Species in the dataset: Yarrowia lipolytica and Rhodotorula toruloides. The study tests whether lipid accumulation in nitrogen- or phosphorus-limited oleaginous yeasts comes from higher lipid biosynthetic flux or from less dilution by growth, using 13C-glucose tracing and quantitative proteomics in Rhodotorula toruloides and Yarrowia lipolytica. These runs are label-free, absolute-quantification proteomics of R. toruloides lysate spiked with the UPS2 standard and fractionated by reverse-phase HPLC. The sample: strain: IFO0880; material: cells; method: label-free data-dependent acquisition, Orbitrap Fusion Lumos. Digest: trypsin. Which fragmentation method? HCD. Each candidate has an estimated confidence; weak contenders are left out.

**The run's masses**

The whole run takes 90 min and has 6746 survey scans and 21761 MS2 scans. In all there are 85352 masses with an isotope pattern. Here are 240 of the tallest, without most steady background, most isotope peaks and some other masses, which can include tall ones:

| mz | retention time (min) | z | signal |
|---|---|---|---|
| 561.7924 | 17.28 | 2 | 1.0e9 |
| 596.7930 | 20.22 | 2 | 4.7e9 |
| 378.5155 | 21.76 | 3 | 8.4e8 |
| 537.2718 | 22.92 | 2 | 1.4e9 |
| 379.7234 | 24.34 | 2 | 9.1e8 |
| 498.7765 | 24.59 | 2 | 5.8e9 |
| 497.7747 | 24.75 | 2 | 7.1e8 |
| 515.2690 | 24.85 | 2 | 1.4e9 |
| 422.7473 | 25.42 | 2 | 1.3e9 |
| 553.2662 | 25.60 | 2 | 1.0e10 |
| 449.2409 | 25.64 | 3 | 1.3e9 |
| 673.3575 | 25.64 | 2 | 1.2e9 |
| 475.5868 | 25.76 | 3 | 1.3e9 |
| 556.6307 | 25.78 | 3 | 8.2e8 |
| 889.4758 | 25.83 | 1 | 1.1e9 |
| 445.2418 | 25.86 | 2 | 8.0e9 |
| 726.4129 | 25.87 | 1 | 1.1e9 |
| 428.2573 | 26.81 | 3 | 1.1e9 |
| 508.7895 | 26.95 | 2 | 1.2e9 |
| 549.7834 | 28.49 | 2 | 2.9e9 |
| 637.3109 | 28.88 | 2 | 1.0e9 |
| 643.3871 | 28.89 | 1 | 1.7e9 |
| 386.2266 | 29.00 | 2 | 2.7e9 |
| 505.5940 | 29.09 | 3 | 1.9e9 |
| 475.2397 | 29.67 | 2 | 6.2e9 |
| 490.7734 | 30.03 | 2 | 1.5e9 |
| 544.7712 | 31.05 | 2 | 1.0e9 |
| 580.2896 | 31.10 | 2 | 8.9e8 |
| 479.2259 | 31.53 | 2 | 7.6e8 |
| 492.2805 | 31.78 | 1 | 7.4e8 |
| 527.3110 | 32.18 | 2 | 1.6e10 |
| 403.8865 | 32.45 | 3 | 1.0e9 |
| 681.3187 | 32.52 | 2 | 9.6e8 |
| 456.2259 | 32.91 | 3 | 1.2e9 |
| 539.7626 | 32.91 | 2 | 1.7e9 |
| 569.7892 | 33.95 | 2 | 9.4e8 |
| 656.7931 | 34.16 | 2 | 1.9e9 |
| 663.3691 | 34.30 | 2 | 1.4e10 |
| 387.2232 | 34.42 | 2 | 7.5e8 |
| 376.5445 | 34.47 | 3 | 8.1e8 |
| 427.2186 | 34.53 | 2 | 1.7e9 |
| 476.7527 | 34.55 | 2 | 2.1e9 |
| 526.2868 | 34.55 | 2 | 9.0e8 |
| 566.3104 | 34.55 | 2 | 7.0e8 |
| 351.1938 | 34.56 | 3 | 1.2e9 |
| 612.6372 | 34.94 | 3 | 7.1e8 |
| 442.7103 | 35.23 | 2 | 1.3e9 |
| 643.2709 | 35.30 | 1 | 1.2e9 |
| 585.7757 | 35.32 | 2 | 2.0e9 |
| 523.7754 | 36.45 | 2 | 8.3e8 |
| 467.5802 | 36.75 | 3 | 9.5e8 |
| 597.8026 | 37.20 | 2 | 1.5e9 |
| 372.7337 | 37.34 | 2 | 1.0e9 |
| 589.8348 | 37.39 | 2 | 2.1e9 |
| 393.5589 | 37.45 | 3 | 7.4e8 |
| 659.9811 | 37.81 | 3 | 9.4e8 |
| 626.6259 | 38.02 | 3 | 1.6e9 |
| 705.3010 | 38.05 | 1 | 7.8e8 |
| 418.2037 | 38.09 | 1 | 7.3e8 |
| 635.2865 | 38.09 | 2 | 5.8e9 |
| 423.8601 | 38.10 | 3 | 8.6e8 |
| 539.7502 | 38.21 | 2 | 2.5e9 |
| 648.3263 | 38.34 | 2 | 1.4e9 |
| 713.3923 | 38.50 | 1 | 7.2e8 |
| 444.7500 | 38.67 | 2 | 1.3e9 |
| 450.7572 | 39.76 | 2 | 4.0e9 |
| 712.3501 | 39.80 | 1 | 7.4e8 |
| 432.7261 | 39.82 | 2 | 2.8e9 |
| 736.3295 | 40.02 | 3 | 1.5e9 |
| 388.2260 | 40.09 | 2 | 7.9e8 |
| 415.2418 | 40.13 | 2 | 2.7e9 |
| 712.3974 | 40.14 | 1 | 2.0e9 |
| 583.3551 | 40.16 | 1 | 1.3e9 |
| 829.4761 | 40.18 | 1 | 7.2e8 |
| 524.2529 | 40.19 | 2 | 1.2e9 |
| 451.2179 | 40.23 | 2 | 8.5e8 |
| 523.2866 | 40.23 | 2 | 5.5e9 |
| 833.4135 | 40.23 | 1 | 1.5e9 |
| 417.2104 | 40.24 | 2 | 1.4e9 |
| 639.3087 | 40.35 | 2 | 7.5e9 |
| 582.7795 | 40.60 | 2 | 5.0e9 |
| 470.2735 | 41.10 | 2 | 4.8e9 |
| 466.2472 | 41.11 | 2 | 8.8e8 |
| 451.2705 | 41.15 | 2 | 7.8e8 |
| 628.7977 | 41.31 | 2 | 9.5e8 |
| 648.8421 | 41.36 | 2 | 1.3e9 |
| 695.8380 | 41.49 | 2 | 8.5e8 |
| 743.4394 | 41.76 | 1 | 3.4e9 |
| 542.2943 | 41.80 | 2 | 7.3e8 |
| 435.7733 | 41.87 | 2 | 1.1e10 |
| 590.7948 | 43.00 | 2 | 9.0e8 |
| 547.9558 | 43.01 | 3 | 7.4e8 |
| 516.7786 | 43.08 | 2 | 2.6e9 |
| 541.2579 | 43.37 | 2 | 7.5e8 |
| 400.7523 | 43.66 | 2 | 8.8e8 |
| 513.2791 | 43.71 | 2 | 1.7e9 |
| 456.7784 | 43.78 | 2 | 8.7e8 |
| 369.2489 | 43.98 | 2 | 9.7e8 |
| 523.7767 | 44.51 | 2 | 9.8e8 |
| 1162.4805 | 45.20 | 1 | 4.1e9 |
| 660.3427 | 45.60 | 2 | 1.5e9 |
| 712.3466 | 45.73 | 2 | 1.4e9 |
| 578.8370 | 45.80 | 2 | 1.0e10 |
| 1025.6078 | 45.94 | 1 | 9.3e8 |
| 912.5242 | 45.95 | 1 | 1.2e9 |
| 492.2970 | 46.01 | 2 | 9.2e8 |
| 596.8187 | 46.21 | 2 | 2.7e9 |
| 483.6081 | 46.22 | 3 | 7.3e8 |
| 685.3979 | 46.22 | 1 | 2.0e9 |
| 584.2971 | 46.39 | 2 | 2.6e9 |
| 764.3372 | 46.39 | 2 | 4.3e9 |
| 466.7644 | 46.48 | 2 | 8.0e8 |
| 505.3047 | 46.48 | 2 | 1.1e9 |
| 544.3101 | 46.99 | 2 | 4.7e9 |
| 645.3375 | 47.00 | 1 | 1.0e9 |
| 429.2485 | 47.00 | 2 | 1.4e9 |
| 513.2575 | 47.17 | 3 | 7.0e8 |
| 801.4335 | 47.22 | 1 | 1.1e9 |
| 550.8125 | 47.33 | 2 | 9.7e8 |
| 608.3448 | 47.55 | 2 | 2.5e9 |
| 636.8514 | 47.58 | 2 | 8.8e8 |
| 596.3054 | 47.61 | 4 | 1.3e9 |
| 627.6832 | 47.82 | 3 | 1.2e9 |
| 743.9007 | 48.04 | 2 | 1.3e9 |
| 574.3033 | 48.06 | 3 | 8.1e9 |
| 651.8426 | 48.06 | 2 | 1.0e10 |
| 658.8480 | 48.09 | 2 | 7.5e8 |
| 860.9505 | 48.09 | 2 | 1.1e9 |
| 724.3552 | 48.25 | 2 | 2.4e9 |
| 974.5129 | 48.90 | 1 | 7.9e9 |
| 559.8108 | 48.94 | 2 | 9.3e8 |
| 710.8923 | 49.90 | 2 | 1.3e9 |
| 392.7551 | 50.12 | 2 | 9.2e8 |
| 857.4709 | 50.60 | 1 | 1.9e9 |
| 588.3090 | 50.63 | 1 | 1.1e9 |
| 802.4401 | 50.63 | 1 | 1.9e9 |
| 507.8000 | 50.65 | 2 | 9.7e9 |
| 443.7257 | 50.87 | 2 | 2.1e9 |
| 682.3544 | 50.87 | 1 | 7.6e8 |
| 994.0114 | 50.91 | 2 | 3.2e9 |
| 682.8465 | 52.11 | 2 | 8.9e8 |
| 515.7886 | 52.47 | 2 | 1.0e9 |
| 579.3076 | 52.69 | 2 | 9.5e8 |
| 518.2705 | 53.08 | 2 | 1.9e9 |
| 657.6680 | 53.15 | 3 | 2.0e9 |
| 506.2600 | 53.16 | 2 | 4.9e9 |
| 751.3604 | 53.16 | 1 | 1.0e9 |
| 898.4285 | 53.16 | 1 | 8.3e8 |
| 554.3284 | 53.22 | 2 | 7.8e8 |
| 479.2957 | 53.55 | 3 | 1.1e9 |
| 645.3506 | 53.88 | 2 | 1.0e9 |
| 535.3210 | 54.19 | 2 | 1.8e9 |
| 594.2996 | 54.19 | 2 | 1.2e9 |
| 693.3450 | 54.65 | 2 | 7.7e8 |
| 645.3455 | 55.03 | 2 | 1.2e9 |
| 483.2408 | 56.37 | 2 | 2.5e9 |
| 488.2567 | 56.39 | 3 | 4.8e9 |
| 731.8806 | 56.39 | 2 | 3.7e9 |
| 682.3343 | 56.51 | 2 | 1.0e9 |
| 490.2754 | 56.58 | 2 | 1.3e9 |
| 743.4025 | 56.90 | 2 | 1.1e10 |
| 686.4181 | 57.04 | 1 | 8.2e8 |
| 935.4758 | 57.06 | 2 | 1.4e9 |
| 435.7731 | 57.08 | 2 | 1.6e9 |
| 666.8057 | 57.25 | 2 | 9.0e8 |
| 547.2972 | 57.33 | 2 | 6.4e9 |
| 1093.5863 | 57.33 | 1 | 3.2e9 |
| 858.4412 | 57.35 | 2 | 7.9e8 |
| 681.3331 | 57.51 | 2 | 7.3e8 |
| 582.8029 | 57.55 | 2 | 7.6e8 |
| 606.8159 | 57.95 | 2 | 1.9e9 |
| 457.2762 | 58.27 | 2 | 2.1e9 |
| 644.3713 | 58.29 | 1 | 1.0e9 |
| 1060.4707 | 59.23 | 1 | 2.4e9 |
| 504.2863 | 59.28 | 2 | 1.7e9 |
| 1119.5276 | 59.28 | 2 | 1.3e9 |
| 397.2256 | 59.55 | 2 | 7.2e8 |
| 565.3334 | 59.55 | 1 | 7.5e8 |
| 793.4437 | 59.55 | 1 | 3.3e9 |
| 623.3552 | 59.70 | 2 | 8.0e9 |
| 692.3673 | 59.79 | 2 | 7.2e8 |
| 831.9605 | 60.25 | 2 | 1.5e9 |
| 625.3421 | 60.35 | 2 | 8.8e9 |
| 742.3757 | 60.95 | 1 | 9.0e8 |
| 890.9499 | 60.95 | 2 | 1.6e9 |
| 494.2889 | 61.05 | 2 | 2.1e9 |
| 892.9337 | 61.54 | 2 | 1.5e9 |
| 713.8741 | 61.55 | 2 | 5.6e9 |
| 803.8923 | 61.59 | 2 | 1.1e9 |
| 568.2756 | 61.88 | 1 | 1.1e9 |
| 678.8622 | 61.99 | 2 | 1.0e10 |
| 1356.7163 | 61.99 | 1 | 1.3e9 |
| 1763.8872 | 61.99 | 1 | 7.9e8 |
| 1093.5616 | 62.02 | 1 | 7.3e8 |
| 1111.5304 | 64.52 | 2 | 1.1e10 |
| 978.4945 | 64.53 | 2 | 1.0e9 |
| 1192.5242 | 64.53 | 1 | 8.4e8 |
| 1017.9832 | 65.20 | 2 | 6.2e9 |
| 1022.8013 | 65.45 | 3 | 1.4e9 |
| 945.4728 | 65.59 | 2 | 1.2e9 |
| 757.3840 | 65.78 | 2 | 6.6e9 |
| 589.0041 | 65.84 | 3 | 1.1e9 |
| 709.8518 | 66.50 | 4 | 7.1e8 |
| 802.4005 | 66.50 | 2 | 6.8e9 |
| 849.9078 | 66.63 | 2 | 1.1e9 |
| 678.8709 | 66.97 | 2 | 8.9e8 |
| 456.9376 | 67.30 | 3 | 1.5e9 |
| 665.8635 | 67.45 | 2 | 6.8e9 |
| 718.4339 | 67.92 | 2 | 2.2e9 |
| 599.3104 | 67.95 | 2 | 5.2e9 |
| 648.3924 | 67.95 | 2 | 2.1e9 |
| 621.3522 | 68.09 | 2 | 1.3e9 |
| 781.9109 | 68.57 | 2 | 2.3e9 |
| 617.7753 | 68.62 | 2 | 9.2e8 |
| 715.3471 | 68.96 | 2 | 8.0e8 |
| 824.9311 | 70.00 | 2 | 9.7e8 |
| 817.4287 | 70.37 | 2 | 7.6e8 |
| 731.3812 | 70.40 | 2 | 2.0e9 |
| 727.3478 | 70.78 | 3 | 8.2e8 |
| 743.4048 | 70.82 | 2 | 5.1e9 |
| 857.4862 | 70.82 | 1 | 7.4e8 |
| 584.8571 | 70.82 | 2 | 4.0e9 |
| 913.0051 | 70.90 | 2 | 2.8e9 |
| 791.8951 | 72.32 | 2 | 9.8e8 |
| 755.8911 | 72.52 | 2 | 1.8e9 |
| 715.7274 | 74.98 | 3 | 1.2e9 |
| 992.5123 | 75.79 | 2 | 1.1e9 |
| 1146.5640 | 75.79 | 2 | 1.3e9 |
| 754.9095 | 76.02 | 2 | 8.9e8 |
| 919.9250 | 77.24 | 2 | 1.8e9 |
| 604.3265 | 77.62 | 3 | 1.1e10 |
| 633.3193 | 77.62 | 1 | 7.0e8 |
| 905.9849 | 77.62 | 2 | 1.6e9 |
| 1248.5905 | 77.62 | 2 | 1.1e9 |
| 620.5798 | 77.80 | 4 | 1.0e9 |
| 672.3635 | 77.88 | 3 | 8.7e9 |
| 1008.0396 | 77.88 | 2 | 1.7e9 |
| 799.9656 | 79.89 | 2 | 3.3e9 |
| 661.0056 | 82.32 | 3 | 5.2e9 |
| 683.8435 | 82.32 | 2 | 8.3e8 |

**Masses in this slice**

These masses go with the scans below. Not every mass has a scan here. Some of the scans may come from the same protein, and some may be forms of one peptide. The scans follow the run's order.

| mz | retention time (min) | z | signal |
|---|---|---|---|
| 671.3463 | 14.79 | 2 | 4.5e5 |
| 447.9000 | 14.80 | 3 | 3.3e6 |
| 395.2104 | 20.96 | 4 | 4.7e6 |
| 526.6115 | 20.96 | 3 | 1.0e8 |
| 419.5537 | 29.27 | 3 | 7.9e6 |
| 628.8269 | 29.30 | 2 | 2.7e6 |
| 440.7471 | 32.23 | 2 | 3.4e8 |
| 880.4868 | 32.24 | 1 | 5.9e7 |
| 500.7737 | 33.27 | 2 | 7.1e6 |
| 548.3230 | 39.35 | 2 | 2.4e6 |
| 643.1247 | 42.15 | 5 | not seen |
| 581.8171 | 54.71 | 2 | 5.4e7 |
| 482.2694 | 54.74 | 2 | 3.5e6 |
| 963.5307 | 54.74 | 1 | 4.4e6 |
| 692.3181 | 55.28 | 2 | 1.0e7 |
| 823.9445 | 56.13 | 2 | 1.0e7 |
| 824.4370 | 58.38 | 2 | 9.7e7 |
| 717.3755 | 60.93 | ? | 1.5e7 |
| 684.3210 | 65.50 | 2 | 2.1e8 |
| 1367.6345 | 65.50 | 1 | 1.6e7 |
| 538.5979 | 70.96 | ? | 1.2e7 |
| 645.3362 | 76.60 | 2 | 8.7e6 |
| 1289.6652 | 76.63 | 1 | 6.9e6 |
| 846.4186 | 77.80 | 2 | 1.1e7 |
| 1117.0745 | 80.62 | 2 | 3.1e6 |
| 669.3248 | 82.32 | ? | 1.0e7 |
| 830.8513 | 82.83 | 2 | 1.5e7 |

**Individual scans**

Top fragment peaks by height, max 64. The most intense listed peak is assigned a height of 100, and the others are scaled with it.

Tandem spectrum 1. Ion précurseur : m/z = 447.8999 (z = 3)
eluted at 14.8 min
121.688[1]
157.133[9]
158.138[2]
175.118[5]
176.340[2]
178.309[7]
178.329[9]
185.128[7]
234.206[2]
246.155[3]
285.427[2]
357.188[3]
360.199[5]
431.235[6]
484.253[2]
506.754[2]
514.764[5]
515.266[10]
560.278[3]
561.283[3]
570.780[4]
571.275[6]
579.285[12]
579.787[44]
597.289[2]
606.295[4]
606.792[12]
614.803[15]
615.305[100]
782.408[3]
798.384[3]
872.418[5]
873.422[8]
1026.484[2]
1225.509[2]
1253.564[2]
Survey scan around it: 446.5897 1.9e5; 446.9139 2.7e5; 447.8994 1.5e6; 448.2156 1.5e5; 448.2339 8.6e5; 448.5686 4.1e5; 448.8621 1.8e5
Candidate: LAERPTNEANAR
Certainty: 0.99
Other contenders: none close
From: Importin-95 (AAT19DRAFT_10624, A0A2S9ZZB5)
Marked peaks: 175.118 -> y1; 246.155 -> y2; 360.199 -> y3; 431.235 -> y4; 560.278 -> y5; 872.418 -> y8; 514.764 -> y9^2; 579.285 -> y10^2; 614.803 -> y11^2; 185.128 -> b2; 782.408 -> b7; 606.295 -> y11-NH3^2; 157.133 -> a2; 357.188 -> internal AER; 484.253 -> internal ERPT; 158.138 -> a2 isotope

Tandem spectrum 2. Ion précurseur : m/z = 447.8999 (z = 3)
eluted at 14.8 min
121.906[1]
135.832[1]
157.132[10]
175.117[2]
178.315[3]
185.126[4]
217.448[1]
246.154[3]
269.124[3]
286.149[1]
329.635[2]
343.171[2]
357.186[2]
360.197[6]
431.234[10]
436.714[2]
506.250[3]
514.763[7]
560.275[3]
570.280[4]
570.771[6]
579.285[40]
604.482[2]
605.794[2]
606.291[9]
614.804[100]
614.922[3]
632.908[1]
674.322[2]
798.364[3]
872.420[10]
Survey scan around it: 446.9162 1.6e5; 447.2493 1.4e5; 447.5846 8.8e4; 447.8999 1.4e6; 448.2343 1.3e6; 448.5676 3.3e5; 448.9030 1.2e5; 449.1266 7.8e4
Same precursor as scan 1 and at about the same time. Recurring here: scan 1's y2, y3, y4, y5, y8, y9^2, y10^2 and y11^2.
Candidate: LAERPTNEANAR
Certainty: 0.99
Other contenders: none close
From: Importin-95 (AAT19DRAFT_10624, A0A2S9ZZB5)
Marked peaks: 175.117 -> y1; 246.154 -> y2; 360.197 -> y3; 431.234 -> y4; 560.275 -> y5; 674.322 -> y6; 872.420 -> y8; 436.714 -> y8^2; 514.763 -> y9^2; 579.285 -> y10^2; 614.804 -> y11^2; 185.126 -> b2; 343.171 -> y3-NH3; 506.250 -> y9-NH3^2; 570.280 -> y10-H2O^2; 570.771 -> y10-NH3^2; 605.794 -> y11-H2O^2; 606.291 -> y11-NH3^2; 157.132 -> a2; 286.149 -> internal ER; 357.186 -> internal AER

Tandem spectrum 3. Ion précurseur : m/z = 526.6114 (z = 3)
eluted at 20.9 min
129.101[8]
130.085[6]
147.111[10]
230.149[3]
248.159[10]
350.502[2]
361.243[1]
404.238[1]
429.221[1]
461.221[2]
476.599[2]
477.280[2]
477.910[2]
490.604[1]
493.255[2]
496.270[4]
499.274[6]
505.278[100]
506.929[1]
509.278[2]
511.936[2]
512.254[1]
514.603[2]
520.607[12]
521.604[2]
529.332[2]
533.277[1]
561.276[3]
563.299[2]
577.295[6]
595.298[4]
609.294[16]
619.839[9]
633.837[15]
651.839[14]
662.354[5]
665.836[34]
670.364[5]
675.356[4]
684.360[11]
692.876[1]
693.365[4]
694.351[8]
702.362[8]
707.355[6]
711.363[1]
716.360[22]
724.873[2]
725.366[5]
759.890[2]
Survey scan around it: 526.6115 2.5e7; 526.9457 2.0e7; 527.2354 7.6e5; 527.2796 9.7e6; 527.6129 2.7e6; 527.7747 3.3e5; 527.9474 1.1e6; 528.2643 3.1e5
Candidate: RQFEM(+15.99)GRQPALTK
Certainty: 0.99
Other contenders: none close
From: 40S ribosomal protein S8 (RHTO0S_10e04632g, A0A061BDN5)
Marked peaks: 147.111 -> y1; 248.159 -> y2; 361.243 -> y3; 529.332 -> y5; 509.278 -> y9^2; 711.363 -> y12^2; 561.276 -> b4; 461.221 -> b7^2; 609.294 -> b10^2; 665.836 -> b11^2; 716.360 -> b12^2; 129.101 -> y1-H2O; 130.085 -> y1-NH3; 230.149 -> y2-H2O; 477.280 -> y9-CH4SO^2; 702.362 -> y12-H2O^2; 707.355 -> b12-H2O^2; 404.238 -> a3; 505.278 -> precursor-CH4SO^3; 520.607 -> precursor-H2O^3

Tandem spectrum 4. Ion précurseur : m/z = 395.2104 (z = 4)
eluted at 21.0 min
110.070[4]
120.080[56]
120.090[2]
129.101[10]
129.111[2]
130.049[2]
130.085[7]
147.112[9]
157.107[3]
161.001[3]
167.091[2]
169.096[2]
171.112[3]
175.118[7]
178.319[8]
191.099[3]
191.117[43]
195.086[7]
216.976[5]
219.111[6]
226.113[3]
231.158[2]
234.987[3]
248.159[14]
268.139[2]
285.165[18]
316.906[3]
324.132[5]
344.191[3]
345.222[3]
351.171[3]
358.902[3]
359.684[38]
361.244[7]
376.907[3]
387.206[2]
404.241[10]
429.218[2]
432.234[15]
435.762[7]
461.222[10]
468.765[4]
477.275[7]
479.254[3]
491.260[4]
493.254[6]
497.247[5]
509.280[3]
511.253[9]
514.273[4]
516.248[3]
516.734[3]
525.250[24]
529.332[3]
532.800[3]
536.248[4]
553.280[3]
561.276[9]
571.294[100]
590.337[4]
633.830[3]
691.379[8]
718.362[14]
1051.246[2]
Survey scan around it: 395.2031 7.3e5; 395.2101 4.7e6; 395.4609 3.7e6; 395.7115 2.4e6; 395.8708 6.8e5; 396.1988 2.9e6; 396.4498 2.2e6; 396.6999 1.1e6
Same neutral mass as scan 3, in a different charge state and at about the same time. The peaks in common include that scan's b4, b7^2, y1, y2, y3, y5 and y9^2.
Candidate: RQFEM(+15.99)GRQPALTK
Certainty: 0.99
Other contenders: none close
From: 40S ribosomal protein S8 (RHTO0S_10e04632g, A0A061BDN5)
Marked peaks: 147.112 -> y1; 248.159 -> y2; 361.244 -> y3; 529.332 -> y5; 435.762 -> y8^2; 509.280 -> y9^2; 285.165 -> b2; 432.234 -> b3; 561.276 -> b4; 461.222 -> b7^2; 525.250 -> b8^2; 129.101 -> y1-H2O; 130.085 -> y1-NH3; 477.275 -> y9-CH4SO^2; 268.139 -> b2-NH3; 516.248 -> b8-H2O^2; 516.734 -> b8-NH3^2; 404.241 -> a3; 120.080 -> immonium F

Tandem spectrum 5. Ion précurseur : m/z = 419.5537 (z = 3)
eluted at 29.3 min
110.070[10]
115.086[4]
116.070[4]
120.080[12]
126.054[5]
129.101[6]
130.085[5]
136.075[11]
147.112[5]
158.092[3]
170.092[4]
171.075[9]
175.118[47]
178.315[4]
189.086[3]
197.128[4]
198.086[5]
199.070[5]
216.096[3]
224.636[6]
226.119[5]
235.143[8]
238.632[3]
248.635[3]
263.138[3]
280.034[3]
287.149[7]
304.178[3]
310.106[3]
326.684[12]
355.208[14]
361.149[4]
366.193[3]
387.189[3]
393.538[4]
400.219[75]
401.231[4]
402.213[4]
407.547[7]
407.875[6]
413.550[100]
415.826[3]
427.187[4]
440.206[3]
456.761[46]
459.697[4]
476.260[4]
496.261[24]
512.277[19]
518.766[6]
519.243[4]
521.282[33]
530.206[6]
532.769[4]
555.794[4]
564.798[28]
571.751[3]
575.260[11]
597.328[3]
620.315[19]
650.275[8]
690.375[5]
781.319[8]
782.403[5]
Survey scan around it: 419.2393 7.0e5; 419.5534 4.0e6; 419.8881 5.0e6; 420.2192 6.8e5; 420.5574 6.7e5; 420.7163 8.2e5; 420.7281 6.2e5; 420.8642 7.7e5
Candidate: QSEIFRPSHR
Certainty: 0.99
Other contenders: none close
From: BY PROTMAP: gi|342320550|gb|EGU12490.1| Serine/threonine protein phosphatase PP2A-associated protein [Rhodotorula glutinis ATCC 204091] (FGENESH: predicted gene_7.88, A0A0K3CGX7)
Marked peaks: 175.118 -> y1; 496.261 -> y4; 248.635 -> y4^2; 326.684 -> y5^2; 400.219 -> y6^2; 456.761 -> y7^2; 521.282 -> y8^2; 564.798 -> y9^2; 216.096 -> b2; 158.092 -> y1-NH3; 782.403 -> y6-NH3; 512.277 -> y8-H2O^2; 555.794 -> y9-H2O^2; 198.086 -> b2-H2O; 199.070 -> b2-NH3; 532.769 -> b9-H2O^2; 413.550 -> precursor-H2O^3; 304.178 -> internal FR; 401.231 -> internal FRP; 110.070 -> immonium H; 120.080 -> immonium F

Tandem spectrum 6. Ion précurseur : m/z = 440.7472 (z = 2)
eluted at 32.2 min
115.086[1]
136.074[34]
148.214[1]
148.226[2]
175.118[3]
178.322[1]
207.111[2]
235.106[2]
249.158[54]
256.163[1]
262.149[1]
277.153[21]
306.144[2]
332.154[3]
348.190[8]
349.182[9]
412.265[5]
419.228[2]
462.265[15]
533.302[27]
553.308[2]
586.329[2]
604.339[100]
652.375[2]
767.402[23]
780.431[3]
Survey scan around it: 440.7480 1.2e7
Candidate: LYAAISSR
Certainty: 0.99
Other contenders: none close
From: 40S ribosomal protein S8 (RHTO0S_10e04632g, A0A061BDN5)
Marked peaks: 175.118 -> y1; 262.149 -> y2; 349.182 -> y3; 462.265 -> y4; 533.302 -> y5; 604.339 -> y6; 767.402 -> y7; 277.153 -> b2; 348.190 -> b3; 419.228 -> b4; 332.154 -> y3-NH3; 586.329 -> y6-H2O; 249.158 -> a2; 207.111 -> internal YA-CO; 235.106 -> internal YA; 256.163 -> internal AAI; 306.144 -> internal YAA; 136.074 -> immonium Y

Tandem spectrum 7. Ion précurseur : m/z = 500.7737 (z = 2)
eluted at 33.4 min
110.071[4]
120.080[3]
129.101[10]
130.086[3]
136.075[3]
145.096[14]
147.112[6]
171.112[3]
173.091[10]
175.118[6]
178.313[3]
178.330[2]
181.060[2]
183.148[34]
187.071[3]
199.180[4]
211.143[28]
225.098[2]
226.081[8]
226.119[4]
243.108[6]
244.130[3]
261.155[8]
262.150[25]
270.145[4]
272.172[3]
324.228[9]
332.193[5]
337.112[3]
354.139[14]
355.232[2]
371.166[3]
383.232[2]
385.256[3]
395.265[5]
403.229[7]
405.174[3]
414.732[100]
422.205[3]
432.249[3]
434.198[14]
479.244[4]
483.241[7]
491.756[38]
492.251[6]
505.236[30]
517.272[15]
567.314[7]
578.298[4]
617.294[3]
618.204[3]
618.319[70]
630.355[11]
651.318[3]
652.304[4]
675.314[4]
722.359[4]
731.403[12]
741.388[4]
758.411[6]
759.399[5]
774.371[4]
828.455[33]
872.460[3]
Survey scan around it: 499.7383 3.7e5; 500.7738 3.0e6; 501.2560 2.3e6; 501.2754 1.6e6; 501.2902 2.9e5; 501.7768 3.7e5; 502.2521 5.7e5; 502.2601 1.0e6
Candidate: TAPILAGDSR
Certainty: 0.99
Other contenders: none close
From: BY PROTMAP: gi|472586955|gb|EMS24454.1| ARID/BRIGHT DNA-binding domain containing protein [Rhodosporidium toruloides NP11] gi|647394861|emb|CDR36095.1| RHTO0S01e14158g1_1 [Rhodosporidium toruloides] (FGENESH: predicted gene_9.145, A0A0K3CJ18)
Marked peaks: 175.118 -> y1; 262.150 -> y2; 434.198 -> y4; 505.236 -> y5; 618.319 -> y6; 731.403 -> y7; 828.455 -> y8; 414.732 -> y8^2; 173.091 -> b2; 270.145 -> b3; 383.232 -> b4; 145.096 -> a2; 355.232 -> a4; 183.148 -> internal PI-CO; 211.143 -> internal PI; 324.228 -> internal PIL; 395.265 -> internal APIL; 567.314 -> internal PILAGD

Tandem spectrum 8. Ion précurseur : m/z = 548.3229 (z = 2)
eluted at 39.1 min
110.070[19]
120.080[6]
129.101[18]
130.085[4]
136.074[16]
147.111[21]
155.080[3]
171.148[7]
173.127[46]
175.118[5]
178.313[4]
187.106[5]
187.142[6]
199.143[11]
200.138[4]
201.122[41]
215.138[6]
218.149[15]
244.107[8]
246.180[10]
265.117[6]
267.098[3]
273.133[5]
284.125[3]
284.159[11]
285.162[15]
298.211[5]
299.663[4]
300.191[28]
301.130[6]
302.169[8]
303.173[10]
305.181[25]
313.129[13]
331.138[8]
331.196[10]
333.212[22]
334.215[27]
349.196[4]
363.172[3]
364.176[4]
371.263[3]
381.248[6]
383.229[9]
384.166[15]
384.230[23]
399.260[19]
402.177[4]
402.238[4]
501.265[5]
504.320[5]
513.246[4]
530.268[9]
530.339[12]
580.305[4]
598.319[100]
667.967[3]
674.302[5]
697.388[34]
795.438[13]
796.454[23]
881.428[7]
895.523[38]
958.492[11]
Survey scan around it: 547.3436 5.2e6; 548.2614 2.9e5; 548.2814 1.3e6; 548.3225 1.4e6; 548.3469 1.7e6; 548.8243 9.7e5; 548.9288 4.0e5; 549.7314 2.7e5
Candidate: TVVVVPPEQK
Certainty: 0.99
Other contenders: none close
From: methionyl-tRNA formyltransferase (RHTO0S_13e05534g, A0A061BJC3)
Marked peaks: 147.111 -> y1; 501.265 -> y4; 598.319 -> y5; 299.663 -> y5^2; 697.388 -> y6; 349.196 -> y6^2; 796.454 -> y7; 895.523 -> y8; 201.122 -> b2; 300.191 -> b3; 399.260 -> b4; 129.101 -> y1-H2O; 130.085 -> y1-NH3; 580.305 -> y5-H2O; 381.248 -> b4-H2O; 173.127 -> a2; 371.263 -> a4; 171.148 -> internal VV-CO; 199.143 -> internal VV; 298.211 -> internal VVV

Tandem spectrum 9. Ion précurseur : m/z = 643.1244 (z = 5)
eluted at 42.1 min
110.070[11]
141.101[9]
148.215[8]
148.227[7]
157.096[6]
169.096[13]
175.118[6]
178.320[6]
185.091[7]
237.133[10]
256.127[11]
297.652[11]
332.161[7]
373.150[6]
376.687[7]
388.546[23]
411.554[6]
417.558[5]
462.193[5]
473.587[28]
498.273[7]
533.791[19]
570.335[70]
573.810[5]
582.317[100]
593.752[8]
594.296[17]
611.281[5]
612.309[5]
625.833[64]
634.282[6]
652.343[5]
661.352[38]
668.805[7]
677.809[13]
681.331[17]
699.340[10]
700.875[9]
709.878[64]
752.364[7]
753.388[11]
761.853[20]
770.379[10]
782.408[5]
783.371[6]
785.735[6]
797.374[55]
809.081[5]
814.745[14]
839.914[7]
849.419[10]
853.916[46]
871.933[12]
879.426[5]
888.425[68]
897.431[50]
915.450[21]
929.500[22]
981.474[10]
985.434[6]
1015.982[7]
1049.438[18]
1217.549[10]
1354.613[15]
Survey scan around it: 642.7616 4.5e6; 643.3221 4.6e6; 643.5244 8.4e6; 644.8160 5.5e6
Candidate: RPSPSSSASSWSHPAALSPASPAGRPDPVAQR
Certainty: 0.98
Other contenders: none close
From: BY PROTMAP: gi|342320550|gb|EGU12490.1| Serine/threonine protein phosphatase PP2A-associated protein [Rhodotorula glutinis ATCC 204091] (FGENESH: predicted gene_7.88, A0A0K3CGX7)
Marked peaks: 175.118 -> y1; 570.335 -> y5; 782.408 -> y7; 498.273 -> y9^2; 533.791 -> y10^2; 582.317 -> y11^2; 388.546 -> y11^3; 625.833 -> y12^2; 417.558 -> y12^3; 661.352 -> y13^2; 709.878 -> y14^2; 473.587 -> y14^3; 753.388 -> y15^2; 929.500 -> y19^2; 785.735 -> y23^3; 814.745 -> y24^3; 612.309 -> b6; 699.340 -> b7; 770.379 -> b8; 1217.549 -> b12; 1354.613 -> b13; 677.809 -> b13^2; 761.853 -> b15^2; 797.374 -> b16^2; 853.916 -> b17^2; 897.431 -> b18^2; 981.474 -> b20^2; 652.343 -> y13-H2O^2; 700.875 -> y14-H2O^2; 237.133 -> b2-NH3; 594.296 -> b6-H2O; 297.652 -> b6-H2O^2; 681.331 -> b7-H2O; 752.364 -> b8-H2O; 376.687 -> b8-H2O^2; 668.805 -> b13-H2O^2; 888.425 -> b18-H2O^2; 1015.982 -> b21-H2O^2; 141.101 -> internal PA-CO; 157.096 -> internal PS-CO; 169.096 -> internal PA; 185.091 -> internal PS; 256.127 -> internal SPA; 110.070 -> immonium H

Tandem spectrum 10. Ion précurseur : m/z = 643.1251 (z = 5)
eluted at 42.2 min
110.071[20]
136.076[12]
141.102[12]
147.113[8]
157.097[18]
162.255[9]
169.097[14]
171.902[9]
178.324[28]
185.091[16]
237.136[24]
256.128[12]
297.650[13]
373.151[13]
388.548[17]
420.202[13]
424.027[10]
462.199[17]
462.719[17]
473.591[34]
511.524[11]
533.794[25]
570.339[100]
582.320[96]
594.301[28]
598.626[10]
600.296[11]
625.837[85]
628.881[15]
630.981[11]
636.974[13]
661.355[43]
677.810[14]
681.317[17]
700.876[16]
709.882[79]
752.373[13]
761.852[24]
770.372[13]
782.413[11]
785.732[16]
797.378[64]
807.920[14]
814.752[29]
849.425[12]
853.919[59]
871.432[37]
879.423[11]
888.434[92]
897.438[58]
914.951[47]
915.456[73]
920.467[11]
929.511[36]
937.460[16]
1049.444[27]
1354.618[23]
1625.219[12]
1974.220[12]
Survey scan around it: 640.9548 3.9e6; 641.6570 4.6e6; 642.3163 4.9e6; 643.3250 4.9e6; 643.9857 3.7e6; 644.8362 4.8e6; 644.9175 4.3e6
Same precursor as scan 9 and at about the same time. Recurring here: scan 9's y11^3, y12^2, y13^2, y14^2, y14^3, y19^2, y23^3 and y24^3.
Candidate: RPSPSSSASSWSHPAALSPASPAGRPDPVAQR
Certainty: 0.90
Other contenders: none close
From: BY PROTMAP: gi|342320550|gb|EGU12490.1| Serine/threonine protein phosphatase PP2A-associated protein [Rhodotorula glutinis ATCC 204091] (FGENESH: predicted gene_7.88, A0A0K3CGX7)
Marked peaks: 570.339 -> y5; 782.413 -> y7; 533.794 -> y10^2; 582.320 -> y11^2; 388.548 -> y11^3; 625.837 -> y12^2; 661.355 -> y13^2; 709.882 -> y14^2; 473.591 -> y14^3; 929.511 -> y19^2; 785.732 -> y23^3; 814.752 -> y24^3; 770.372 -> b8; 1354.618 -> b13; 677.810 -> b13^2; 761.852 -> b15^2; 797.378 -> b16^2; 853.919 -> b17^2; 897.438 -> b18^2; 598.626 -> b18^3; 630.981 -> b19^3; 700.876 -> y14-H2O^2; 237.136 -> b2-NH3; 594.301 -> b6-H2O; 297.650 -> b6-H2O^2; 752.373 -> b8-H2O; 420.202 -> b9-H2O^2; 888.434 -> b18-H2O^2; 937.460 -> b19-NH3^2; 141.102 -> internal PA-CO; 157.097 -> internal PS-CO; 169.097 -> internal PA; 185.091 -> internal PS; 256.128 -> internal SPA; 110.071 -> immonium H

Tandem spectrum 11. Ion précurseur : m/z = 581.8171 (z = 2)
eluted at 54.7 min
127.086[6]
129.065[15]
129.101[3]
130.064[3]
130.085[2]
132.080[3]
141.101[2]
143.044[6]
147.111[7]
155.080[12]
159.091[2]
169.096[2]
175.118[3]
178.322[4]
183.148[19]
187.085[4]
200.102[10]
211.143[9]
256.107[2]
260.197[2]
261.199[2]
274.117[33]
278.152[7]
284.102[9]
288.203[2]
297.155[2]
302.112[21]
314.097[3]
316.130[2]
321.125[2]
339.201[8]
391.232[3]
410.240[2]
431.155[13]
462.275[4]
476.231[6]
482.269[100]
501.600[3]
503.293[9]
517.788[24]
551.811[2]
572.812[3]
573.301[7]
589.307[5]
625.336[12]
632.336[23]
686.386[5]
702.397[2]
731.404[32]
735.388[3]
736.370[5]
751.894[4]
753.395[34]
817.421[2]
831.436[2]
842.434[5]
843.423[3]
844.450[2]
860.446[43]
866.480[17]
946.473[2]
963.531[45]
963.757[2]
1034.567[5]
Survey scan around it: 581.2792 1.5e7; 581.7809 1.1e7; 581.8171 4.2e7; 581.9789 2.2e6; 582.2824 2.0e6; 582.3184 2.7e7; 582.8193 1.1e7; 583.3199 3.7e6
Candidate: GAAPIQYAIMK
Certainty: 0.99
Other contenders: none close
From: methionyl-tRNA formyltransferase (RHTO0S_13e05534g, A0A061BJC3)
Marked peaks: 147.111 -> y1; 278.152 -> y2; 391.232 -> y3; 462.275 -> y4; 625.336 -> y5; 753.395 -> y6; 866.480 -> y7; 963.531 -> y8; 482.269 -> y8^2; 1034.567 -> y9; 517.788 -> y9^2; 129.065 -> b2; 200.102 -> b3; 297.155 -> b4; 410.240 -> b5; 129.101 -> y1-H2O; 130.085 -> y1-NH3; 736.370 -> y6-NH3; 572.812 -> precursor-H2O^2; 573.301 -> precursor-NH3^2; 141.101 -> internal AP-CO; 169.096 -> internal AP; 183.148 -> internal PI-CO; 211.143 -> internal PI; 339.201 -> internal PIQ; 686.386 -> internal PIQYAI
Probable co-eluting peptide: DWEVENTLR [z=2] - 175.118 -> y1; 288.203 -> y2; 302.112 -> b2; 431.155 -> b3; 503.293 -> y4; 632.336 -> y5; 731.404 -> y6; 860.446 -> y7

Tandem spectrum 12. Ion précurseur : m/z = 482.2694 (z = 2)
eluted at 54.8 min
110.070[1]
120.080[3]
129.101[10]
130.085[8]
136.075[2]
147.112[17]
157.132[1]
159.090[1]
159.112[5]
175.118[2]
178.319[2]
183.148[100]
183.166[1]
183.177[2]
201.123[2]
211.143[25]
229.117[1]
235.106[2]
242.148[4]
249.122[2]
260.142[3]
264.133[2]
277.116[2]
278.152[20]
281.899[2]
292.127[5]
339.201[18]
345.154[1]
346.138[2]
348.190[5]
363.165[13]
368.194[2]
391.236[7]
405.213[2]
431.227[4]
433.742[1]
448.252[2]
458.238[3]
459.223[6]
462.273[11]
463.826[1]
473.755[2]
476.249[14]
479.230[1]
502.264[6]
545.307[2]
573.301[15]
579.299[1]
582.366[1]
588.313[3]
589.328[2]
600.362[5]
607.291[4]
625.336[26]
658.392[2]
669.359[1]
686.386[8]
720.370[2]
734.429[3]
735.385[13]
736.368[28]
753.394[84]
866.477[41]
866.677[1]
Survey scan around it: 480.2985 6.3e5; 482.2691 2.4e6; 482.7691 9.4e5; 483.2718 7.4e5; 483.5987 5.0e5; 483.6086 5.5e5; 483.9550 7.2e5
Relative to scan 11, this peptide measures about 199.10 Da lighter. The two peak together, so the shorter may have broken off the longer in the ion source. The peaks in common include that scan's y1, y2, y3, y4, y5, y6 and y7. Moved by the same mass: scan 11's b5 to 211.143 (b2 here).
Candidate: PIQYAIMK
Certainty: 0.99
Other contenders: none close
From: methionyl-tRNA formyltransferase (RHTO0S_13e05534g, A0A061BJC3)
Marked peaks: 147.112 -> y1; 278.152 -> y2; 391.236 -> y3; 462.273 -> y4; 625.336 -> y5; 753.394 -> y6; 866.477 -> y7; 433.742 -> y7^2; 211.143 -> b2; 339.201 -> b3; 502.264 -> b4; 573.301 -> b5; 686.386 -> b6; 129.101 -> y1-H2O; 130.085 -> y1-NH3; 260.142 -> y2-H2O; 736.368 -> y6-NH3; 669.359 -> b6-NH3; 183.148 -> a2; 545.307 -> a5; 658.392 -> a6; 473.755 -> precursor-NH3^2; 235.106 -> internal YA; 242.148 -> internal IQ; 264.133 -> internal QY-CO; 292.127 -> internal QY; 348.190 -> internal YAI; 363.165 -> internal QYA; 405.213 -> internal IQY; 476.249 -> internal IQYA; 479.230 -> internal YAIM; 136.075 -> immonium Y

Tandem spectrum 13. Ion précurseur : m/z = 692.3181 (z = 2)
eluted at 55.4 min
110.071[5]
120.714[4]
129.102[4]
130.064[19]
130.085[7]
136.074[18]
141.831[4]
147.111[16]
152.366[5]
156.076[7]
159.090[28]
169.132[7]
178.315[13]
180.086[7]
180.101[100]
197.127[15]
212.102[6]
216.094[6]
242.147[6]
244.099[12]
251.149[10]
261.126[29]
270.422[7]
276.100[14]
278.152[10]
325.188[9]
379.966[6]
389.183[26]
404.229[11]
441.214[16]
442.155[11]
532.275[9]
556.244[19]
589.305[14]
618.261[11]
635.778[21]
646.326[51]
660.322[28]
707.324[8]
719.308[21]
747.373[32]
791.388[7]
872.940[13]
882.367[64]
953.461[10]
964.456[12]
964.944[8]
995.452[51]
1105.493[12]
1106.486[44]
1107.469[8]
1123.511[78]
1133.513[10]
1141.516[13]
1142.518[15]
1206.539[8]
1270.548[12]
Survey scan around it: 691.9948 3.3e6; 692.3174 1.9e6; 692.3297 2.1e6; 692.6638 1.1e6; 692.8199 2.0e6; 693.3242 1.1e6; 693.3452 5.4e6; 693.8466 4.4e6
Candidate: IM(+15.99)QLYYDYMK
Certainty: 0.99
Other contenders: none close
From: Importin-95 (AAT19DRAFT_10624, A0A2S9ZZB5)
Marked peaks: 147.111 -> y1; 278.152 -> y2; 441.214 -> y3; 556.244 -> y4; 719.308 -> y5; 882.367 -> y6; 995.452 -> y7; 1123.511 -> y8; 1270.548 -> y9; 635.778 -> y9^2; 261.126 -> b2; 389.183 -> b3; 1106.486 -> b8; 129.102 -> y1-H2O; 130.085 -> y1-NH3; 1105.493 -> y8-H2O; 197.127 -> b2-CH4SO; 325.188 -> b3-CH4SO; 660.322 -> precursor-CH4SO^2; 242.147 -> internal QL; 276.100 -> internal M(+15.99)Q; 136.074 -> immonium Y

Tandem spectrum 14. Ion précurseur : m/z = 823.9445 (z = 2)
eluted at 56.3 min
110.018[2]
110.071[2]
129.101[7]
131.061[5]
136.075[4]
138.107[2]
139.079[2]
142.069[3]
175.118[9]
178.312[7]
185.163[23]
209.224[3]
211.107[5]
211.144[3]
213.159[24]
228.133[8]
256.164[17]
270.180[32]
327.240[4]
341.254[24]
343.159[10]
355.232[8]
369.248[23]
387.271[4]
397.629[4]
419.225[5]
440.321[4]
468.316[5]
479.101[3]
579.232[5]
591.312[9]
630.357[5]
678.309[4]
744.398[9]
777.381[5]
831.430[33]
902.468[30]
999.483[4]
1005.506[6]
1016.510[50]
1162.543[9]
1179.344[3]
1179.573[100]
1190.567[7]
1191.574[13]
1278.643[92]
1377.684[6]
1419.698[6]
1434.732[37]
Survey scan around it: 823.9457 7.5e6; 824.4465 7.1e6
Candidate: IVGVVYNASNNELVR
Certainty: 0.99
Other contenders: none close
From: 40S ribosomal protein S8 (RHTO0S_10e04632g, A0A061BDN5)
Marked peaks: 175.118 -> y1; 387.271 -> y3; 630.357 -> y5; 744.398 -> y6; 831.430 -> y7; 902.468 -> y8; 1016.510 -> y9; 1179.573 -> y10; 1278.643 -> y11; 1434.732 -> y13; 213.159 -> b2; 270.180 -> b3; 369.248 -> b4; 468.316 -> b5; 999.483 -> y9-NH3; 1162.543 -> y10-NH3; 185.163 -> a2; 341.254 -> a4; 440.321 -> a5; 256.164 -> internal VGV; 355.232 -> internal VGVV; 419.225 -> internal GVVY; 136.075 -> immonium Y

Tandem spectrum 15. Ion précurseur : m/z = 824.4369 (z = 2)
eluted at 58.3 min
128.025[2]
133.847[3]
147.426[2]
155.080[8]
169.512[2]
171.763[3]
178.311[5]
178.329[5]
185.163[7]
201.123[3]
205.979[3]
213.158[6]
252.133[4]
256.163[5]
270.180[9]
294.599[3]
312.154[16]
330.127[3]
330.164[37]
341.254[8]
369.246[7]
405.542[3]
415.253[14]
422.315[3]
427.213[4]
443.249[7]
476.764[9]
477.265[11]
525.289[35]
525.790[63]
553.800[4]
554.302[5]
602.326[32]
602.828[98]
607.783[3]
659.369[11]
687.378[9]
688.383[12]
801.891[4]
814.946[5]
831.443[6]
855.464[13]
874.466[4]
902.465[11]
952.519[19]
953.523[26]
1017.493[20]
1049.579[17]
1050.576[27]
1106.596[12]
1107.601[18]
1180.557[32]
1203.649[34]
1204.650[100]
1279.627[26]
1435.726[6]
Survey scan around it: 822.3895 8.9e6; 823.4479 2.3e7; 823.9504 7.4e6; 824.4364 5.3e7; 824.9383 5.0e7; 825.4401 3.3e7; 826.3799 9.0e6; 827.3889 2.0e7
Compared with scan 14, this peptide measures about 0.98 Da heavier. Shared peaks include that scan's b2, b3, b4, y7 and y8. Moved by the same mass: scan 14's y9 to 1017.493, y10 to 1180.557, y11 to 1279.627, y13 to 1435.726.
Candidate: IVGVVYN(+0.98)ASNNELVR
Certainty: 0.99
Other contenders: none close
From: 40S ribosomal protein S8 (RHTO0S_10e04632g, A0A061BDN5)
Marked peaks: 831.443 -> y7; 902.465 -> y8; 1017.493 -> y9; 1180.557 -> y10; 1279.627 -> y11; 1435.726 -> y13; 213.158 -> b2; 270.180 -> b3; 369.246 -> b4; 185.163 -> a2; 341.254 -> a4

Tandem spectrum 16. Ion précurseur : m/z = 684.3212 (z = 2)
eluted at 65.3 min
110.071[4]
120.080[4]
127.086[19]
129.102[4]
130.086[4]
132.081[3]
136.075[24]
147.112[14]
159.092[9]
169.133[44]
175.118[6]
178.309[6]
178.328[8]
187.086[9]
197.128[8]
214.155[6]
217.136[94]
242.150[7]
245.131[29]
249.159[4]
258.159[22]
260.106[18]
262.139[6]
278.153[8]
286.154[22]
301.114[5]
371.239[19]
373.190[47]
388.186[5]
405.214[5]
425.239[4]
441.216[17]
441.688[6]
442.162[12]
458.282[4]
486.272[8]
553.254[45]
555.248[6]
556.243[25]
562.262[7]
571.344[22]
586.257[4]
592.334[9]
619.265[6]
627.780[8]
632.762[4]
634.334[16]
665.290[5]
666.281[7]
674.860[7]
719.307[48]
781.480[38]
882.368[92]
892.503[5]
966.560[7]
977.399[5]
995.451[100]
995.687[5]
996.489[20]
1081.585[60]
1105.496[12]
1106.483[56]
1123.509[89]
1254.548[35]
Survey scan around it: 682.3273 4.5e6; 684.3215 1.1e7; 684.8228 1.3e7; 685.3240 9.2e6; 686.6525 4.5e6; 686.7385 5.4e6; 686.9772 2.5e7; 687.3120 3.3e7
Compared with scan 13, this peptide measures about 15.99 Da lighter. The peaks in common include that scan's y1, y2, y3, y4, y5, y6, y7 and y8. Moved by the same mass, divided by the ion's charge: scan 13's b2 to 245.131, b3 to 373.190, y9 to 1254.548, y9^2 to 627.780.
Candidate: IMQLYYDYMK
Certainty: 0.99
Other contenders: none close
From: Importin-95 (AAT19DRAFT_10624, A0A2S9ZZB5)
Marked peaks: 147.112 -> y1; 278.153 -> y2; 441.216 -> y3; 556.243 -> y4; 719.307 -> y5; 882.368 -> y6; 441.688 -> y6^2; 995.451 -> y7; 1123.509 -> y8; 562.262 -> y8^2; 1254.548 -> y9; 627.780 -> y9^2; 245.131 -> b2; 373.190 -> b3; 486.272 -> b4; 129.102 -> y1-H2O; 130.086 -> y1-NH3; 1105.496 -> y8-H2O; 1106.483 -> y8-NH3; 553.254 -> y8-H2O^2; 619.265 -> y9-NH3^2; 217.136 -> a2; 458.282 -> a4; 214.155 -> internal QL-CO; 242.150 -> internal QL; 260.106 -> internal MQ; 405.214 -> internal QLY; 442.162 -> internal YYD; 555.248 -> internal LYYD; 136.075 -> immonium Y
Probable co-eluting peptide: VWDGQPLPIVDK [z=2] - 262.139 -> y2; 286.154 -> b2; 571.344 -> y5; 586.257 -> b5; 781.480 -> y7; 966.560 -> y9; 1081.585 -> y10

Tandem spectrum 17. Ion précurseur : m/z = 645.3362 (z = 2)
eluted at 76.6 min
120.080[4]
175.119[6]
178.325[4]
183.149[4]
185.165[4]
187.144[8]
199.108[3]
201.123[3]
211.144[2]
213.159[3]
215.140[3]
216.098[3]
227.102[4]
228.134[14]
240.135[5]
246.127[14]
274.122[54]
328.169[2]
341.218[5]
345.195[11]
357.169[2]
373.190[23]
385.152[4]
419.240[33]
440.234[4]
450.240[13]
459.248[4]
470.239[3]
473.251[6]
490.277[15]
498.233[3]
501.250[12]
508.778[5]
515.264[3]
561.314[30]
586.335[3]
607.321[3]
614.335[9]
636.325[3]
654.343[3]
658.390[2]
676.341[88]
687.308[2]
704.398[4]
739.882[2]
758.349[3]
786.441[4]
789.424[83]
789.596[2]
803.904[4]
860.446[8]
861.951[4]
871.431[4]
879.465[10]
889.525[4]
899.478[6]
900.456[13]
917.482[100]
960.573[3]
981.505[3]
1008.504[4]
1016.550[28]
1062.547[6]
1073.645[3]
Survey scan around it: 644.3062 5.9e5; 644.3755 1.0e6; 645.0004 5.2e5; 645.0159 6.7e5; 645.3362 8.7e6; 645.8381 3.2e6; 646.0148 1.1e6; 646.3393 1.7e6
Candidate: GCIVQIDAAPFR
Certainty: 0.99
Other contenders: none close
From: 40S ribosomal protein S8 (RHTO0S_10e04632g, A0A061BDN5)
Marked peaks: 175.119 -> y1; 419.240 -> y3; 490.277 -> y4; 561.314 -> y5; 676.341 -> y6; 789.424 -> y7; 917.482 -> y8; 459.248 -> y8^2; 1016.550 -> y9; 508.778 -> y9^2; 274.122 -> b3; 373.190 -> b4; 501.250 -> b5; 614.335 -> b6; 871.431 -> b9; 473.251 -> y4-NH3; 899.478 -> y8-H2O; 900.456 -> y8-NH3; 450.240 -> y8-H2O^2; 246.127 -> a3; 345.195 -> a4; 586.335 -> a6; 636.325 -> precursor-H2O^2; 185.165 -> internal IV-CO; 213.159 -> internal IV; 228.134 -> internal VQ; 240.135 -> internal AAP; 341.218 -> internal IVQ; 120.080 -> immonium F

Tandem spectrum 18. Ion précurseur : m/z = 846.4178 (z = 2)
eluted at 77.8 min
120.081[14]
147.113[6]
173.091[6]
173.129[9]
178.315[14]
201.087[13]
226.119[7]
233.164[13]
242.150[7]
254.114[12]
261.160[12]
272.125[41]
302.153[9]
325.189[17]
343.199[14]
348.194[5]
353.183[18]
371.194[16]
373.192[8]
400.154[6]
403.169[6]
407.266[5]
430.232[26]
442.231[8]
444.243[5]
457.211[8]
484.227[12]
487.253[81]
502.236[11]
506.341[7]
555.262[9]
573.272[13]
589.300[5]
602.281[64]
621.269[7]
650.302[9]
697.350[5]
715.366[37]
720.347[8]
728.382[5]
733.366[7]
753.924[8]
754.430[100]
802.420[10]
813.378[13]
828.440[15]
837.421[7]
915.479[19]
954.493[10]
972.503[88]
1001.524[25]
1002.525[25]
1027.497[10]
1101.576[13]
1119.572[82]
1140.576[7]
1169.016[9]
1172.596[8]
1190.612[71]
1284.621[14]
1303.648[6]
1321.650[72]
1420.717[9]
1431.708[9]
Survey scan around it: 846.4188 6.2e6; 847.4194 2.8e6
Candidate: EAAVMAFGSILDGPGEK
Certainty: 0.99
Other contenders: none close
From: Importin-95 (AAT19DRAFT_10624, A0A2S9ZZB5)
Marked peaks: 147.113 -> y1; 430.232 -> y4; 487.253 -> y5; 602.281 -> y6; 715.366 -> y7; 828.440 -> y8; 915.479 -> y9; 972.503 -> y10; 1119.572 -> y11; 1190.612 -> y12; 1321.650 -> y13; 1420.717 -> y14; 201.087 -> b2; 272.125 -> b3; 371.194 -> b4; 502.236 -> b5; 573.272 -> b6; 720.347 -> b7; 697.350 -> y7-H2O; 954.493 -> y10-H2O; 1172.596 -> y12-H2O; 1303.648 -> y13-H2O; 254.114 -> b3-H2O; 353.183 -> b4-H2O; 484.227 -> b5-H2O; 555.262 -> b6-H2O; 173.091 -> a2; 343.199 -> a4; 837.421 -> precursor-H2O^2; 242.150 -> internal AAV; 302.153 -> internal AVM; 373.192 -> internal AAVM; 120.081 -> immonium F

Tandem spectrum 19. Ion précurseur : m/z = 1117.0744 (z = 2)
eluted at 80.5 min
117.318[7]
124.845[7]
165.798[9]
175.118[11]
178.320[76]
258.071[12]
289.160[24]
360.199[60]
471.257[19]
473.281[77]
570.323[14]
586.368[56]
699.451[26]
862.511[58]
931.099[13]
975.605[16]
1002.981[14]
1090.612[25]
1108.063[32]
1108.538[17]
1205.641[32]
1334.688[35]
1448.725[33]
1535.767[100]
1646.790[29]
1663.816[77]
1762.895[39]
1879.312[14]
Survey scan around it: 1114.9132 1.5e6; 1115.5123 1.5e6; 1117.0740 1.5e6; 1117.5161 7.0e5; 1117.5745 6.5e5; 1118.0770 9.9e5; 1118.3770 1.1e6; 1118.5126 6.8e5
Candidate: LAGTQVQSNEDDIYLLLANR
Certainty: 0.99
Other contenders: none close
From: BY PROTMAP: gi|472586955|gb|EMS24454.1| ARID/BRIGHT DNA-binding domain containing protein [Rhodosporidium toruloides NP11] gi|647394861|emb|CDR36095.1| RHTO0S01e14158g1_1 [Rhodosporidium toruloides] (FGENESH: predicted gene_9.145, A0A0K3CJ18)
Marked peaks: 175.118 -> y1; 289.160 -> y2; 360.199 -> y3; 473.281 -> y4; 586.368 -> y5; 699.451 -> y6; 862.511 -> y7; 975.605 -> y8; 1090.612 -> y9; 1205.641 -> y10; 1334.688 -> y11; 1448.725 -> y12; 1535.767 -> y13; 1663.816 -> y14; 1762.895 -> y15; 471.257 -> b5; 570.323 -> b6; 1646.790 -> y14-NH3; 1108.063 -> precursor-H2O^2

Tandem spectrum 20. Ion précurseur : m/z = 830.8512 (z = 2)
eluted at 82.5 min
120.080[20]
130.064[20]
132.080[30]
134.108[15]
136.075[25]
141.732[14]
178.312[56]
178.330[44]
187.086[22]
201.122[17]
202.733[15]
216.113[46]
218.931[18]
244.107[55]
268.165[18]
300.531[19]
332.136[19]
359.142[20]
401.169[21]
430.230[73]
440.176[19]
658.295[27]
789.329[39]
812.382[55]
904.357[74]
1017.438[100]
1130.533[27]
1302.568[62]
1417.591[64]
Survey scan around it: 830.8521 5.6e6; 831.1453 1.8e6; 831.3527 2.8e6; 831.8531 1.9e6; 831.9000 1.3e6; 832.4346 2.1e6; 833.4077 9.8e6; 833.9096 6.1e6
Candidate: GWDDGLLDMC(+125.05)PGEK
Certainty: 0.99
Other contenders: none close
From: peptidylprolyl isomerase (Rt10032_c07g3150, A0A511KFI2)
Marked peaks: 430.230 -> y4; 658.295 -> y5; 789.329 -> y6; 904.357 -> y7; 1017.438 -> y8; 1130.533 -> y9; 1302.568 -> y11; 1417.591 -> y12; 244.107 -> b2; 359.142 -> b3; 216.113 -> a2; 401.169 -> internal DDGL

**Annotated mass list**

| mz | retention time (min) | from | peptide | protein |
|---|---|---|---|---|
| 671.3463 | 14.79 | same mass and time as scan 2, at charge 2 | LAERPTNEANAR | Importin-95 (A0A2S9ZZB5) |
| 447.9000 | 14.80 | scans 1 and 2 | LAERPTNEANAR | Importin-95 (A0A2S9ZZB5) |
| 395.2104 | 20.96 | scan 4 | RQFEM(+15.99)GRQPALTK | 40S ribosomal protein S8 (A0A061BDN5) |
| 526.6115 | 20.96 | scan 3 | RQFEM(+15.99)GRQPALTK | 40S ribosomal protein S8 (A0A061BDN5) |
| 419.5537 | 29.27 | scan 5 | QSEIFRPSHR | BY PROTMAP: gi|342320550|gb|EGU12490.1| Serine/threonine protein phosphatase PP2A-associated protein [Rhodotorula glutinis ATCC 204091] (A0A0K3CGX7) |
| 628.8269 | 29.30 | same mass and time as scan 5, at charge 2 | QSEIFRPSHR | BY PROTMAP: gi|342320550|gb|EGU12490.1| Serine/threonine protein phosphatase PP2A-associated protein [Rhodotorula glutinis ATCC 204091] (A0A0K3CGX7) |
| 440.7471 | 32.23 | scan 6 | LYAAISSR | 40S ribosomal protein S8 (A0A061BDN5) |
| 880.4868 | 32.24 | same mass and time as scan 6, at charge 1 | LYAAISSR | 40S ribosomal protein S8 (A0A061BDN5) |
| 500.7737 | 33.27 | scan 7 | TAPILAGDSR | BY PROTMAP: gi|472586955|gb|EMS24454.1| ARID/BRIGHT DNA-binding domain containing protein [Rhodosporidium toruloides NP11] gi|647394861|emb|CDR36095.1| RHTO0S01e14158g1_1 [Rhodosporidium toruloides] (A0A0K3CJ18) |
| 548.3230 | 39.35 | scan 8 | TVVVVPPEQK | methionyl-tRNA formyltransferase (A0A061BJC3) |
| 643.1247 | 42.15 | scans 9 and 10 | RPSPSSSASSWSHPAALSPASPAGRPDPVAQR | BY PROTMAP: gi|342320550|gb|EGU12490.1| Serine/threonine protein phosphatase PP2A-associated protein [Rhodotorula glutinis ATCC 204091] (A0A0K3CGX7) |
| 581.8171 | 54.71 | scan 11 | GAAPIQYAIMK | methionyl-tRNA formyltransferase (A0A061BJC3) |
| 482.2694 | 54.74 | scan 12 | PIQYAIMK | methionyl-tRNA formyltransferase (A0A061BJC3) |
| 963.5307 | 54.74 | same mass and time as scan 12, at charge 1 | PIQYAIMK | methionyl-tRNA formyltransferase (A0A061BJC3) |
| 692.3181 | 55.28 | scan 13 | IM(+15.99)QLYYDYMK | Importin-95 (A0A2S9ZZB5) |
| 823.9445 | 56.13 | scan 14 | IVGVVYNASNNELVR | 40S ribosomal protein S8 (A0A061BDN5) |
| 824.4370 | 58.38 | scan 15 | IVGVVYN(+0.98)ASNNELVR | 40S ribosomal protein S8 (A0A061BDN5) |
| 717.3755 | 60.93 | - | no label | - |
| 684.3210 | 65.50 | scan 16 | IMQLYYDYMK | Importin-95 (A0A2S9ZZB5) |
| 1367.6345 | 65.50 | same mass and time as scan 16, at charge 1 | IMQLYYDYMK | Importin-95 (A0A2S9ZZB5) |
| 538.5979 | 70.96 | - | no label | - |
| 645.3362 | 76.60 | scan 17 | GCIVQIDAAPFR | 40S ribosomal protein S8 (A0A061BDN5) |
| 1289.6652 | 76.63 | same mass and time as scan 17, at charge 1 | GCIVQIDAAPFR | 40S ribosomal protein S8 (A0A061BDN5) |
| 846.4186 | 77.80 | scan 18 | EAAVMAFGSILDGPGEK | Importin-95 (A0A2S9ZZB5) |
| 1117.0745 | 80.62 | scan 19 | LAGTQVQSNEDDIYLLLANR | BY PROTMAP: gi|472586955|gb|EMS24454.1| ARID/BRIGHT DNA-binding domain containing protein [Rhodosporidium toruloides NP11] gi|647394861|emb|CDR36095.1| RHTO0S01e14158g1_1 [Rhodosporidium toruloides] (A0A0K3CJ18) |
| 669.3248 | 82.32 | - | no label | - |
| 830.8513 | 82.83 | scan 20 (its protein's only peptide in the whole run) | GWDDGLLDMC(+125.05)PGEK | peptidylprolyl isomerase (A0A511KFI2) (rests on one peptide) |

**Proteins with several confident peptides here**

- Scans 1, 2, 13, 16 and 18: 3 peptides of Importin-95 (AAT19DRAFT_10624, A0A2S9ZZB5). These scans cover residues 244-253, 384-400 and 505-516 of its 865 residues.
- Scans 3, 4, 6, 14, 15 and 17: 4 peptides of 40S ribosomal protein S8 (RHTO0S_10e04632g, A0A061BDN5). These scans cover residues 25-37, 78-92, 99-110 and 171-178 of its 212 residues.
- Scans 5, 9 and 10: 2 peptides of BY PROTMAP: gi|342320550|gb|EGU12490.1| Serine/threonine protein phosphatase PP2A-associated protein [Rhodotorula glutinis ATCC 204091] (FGENESH: predicted gene_7.88, A0A0K3CGX7). These scans cover residues 326-335 and 707-738 of its 795 residues.
- Scans 7 and 19: 2 peptides of BY PROTMAP: gi|472586955|gb|EMS24454.1| ARID/BRIGHT DNA-binding domain containing protein [Rhodosporidium toruloides NP11] gi|647394861|emb|CDR36095.1| RHTO0S01e14158g1_1 [Rhodosporidium toruloides] (FGENESH: predicted gene_9.145, A0A0K3CJ18). These scans cover residues 950-969 and 1054-1063 of its 1095 residues.
- Scans 8, 11 and 12: 3 peptides of methionyl-tRNA formyltransferase (RHTO0S_13e05534g, A0A061BJC3). These scans cover residues 77-86 and 177-187 of its 449 residues.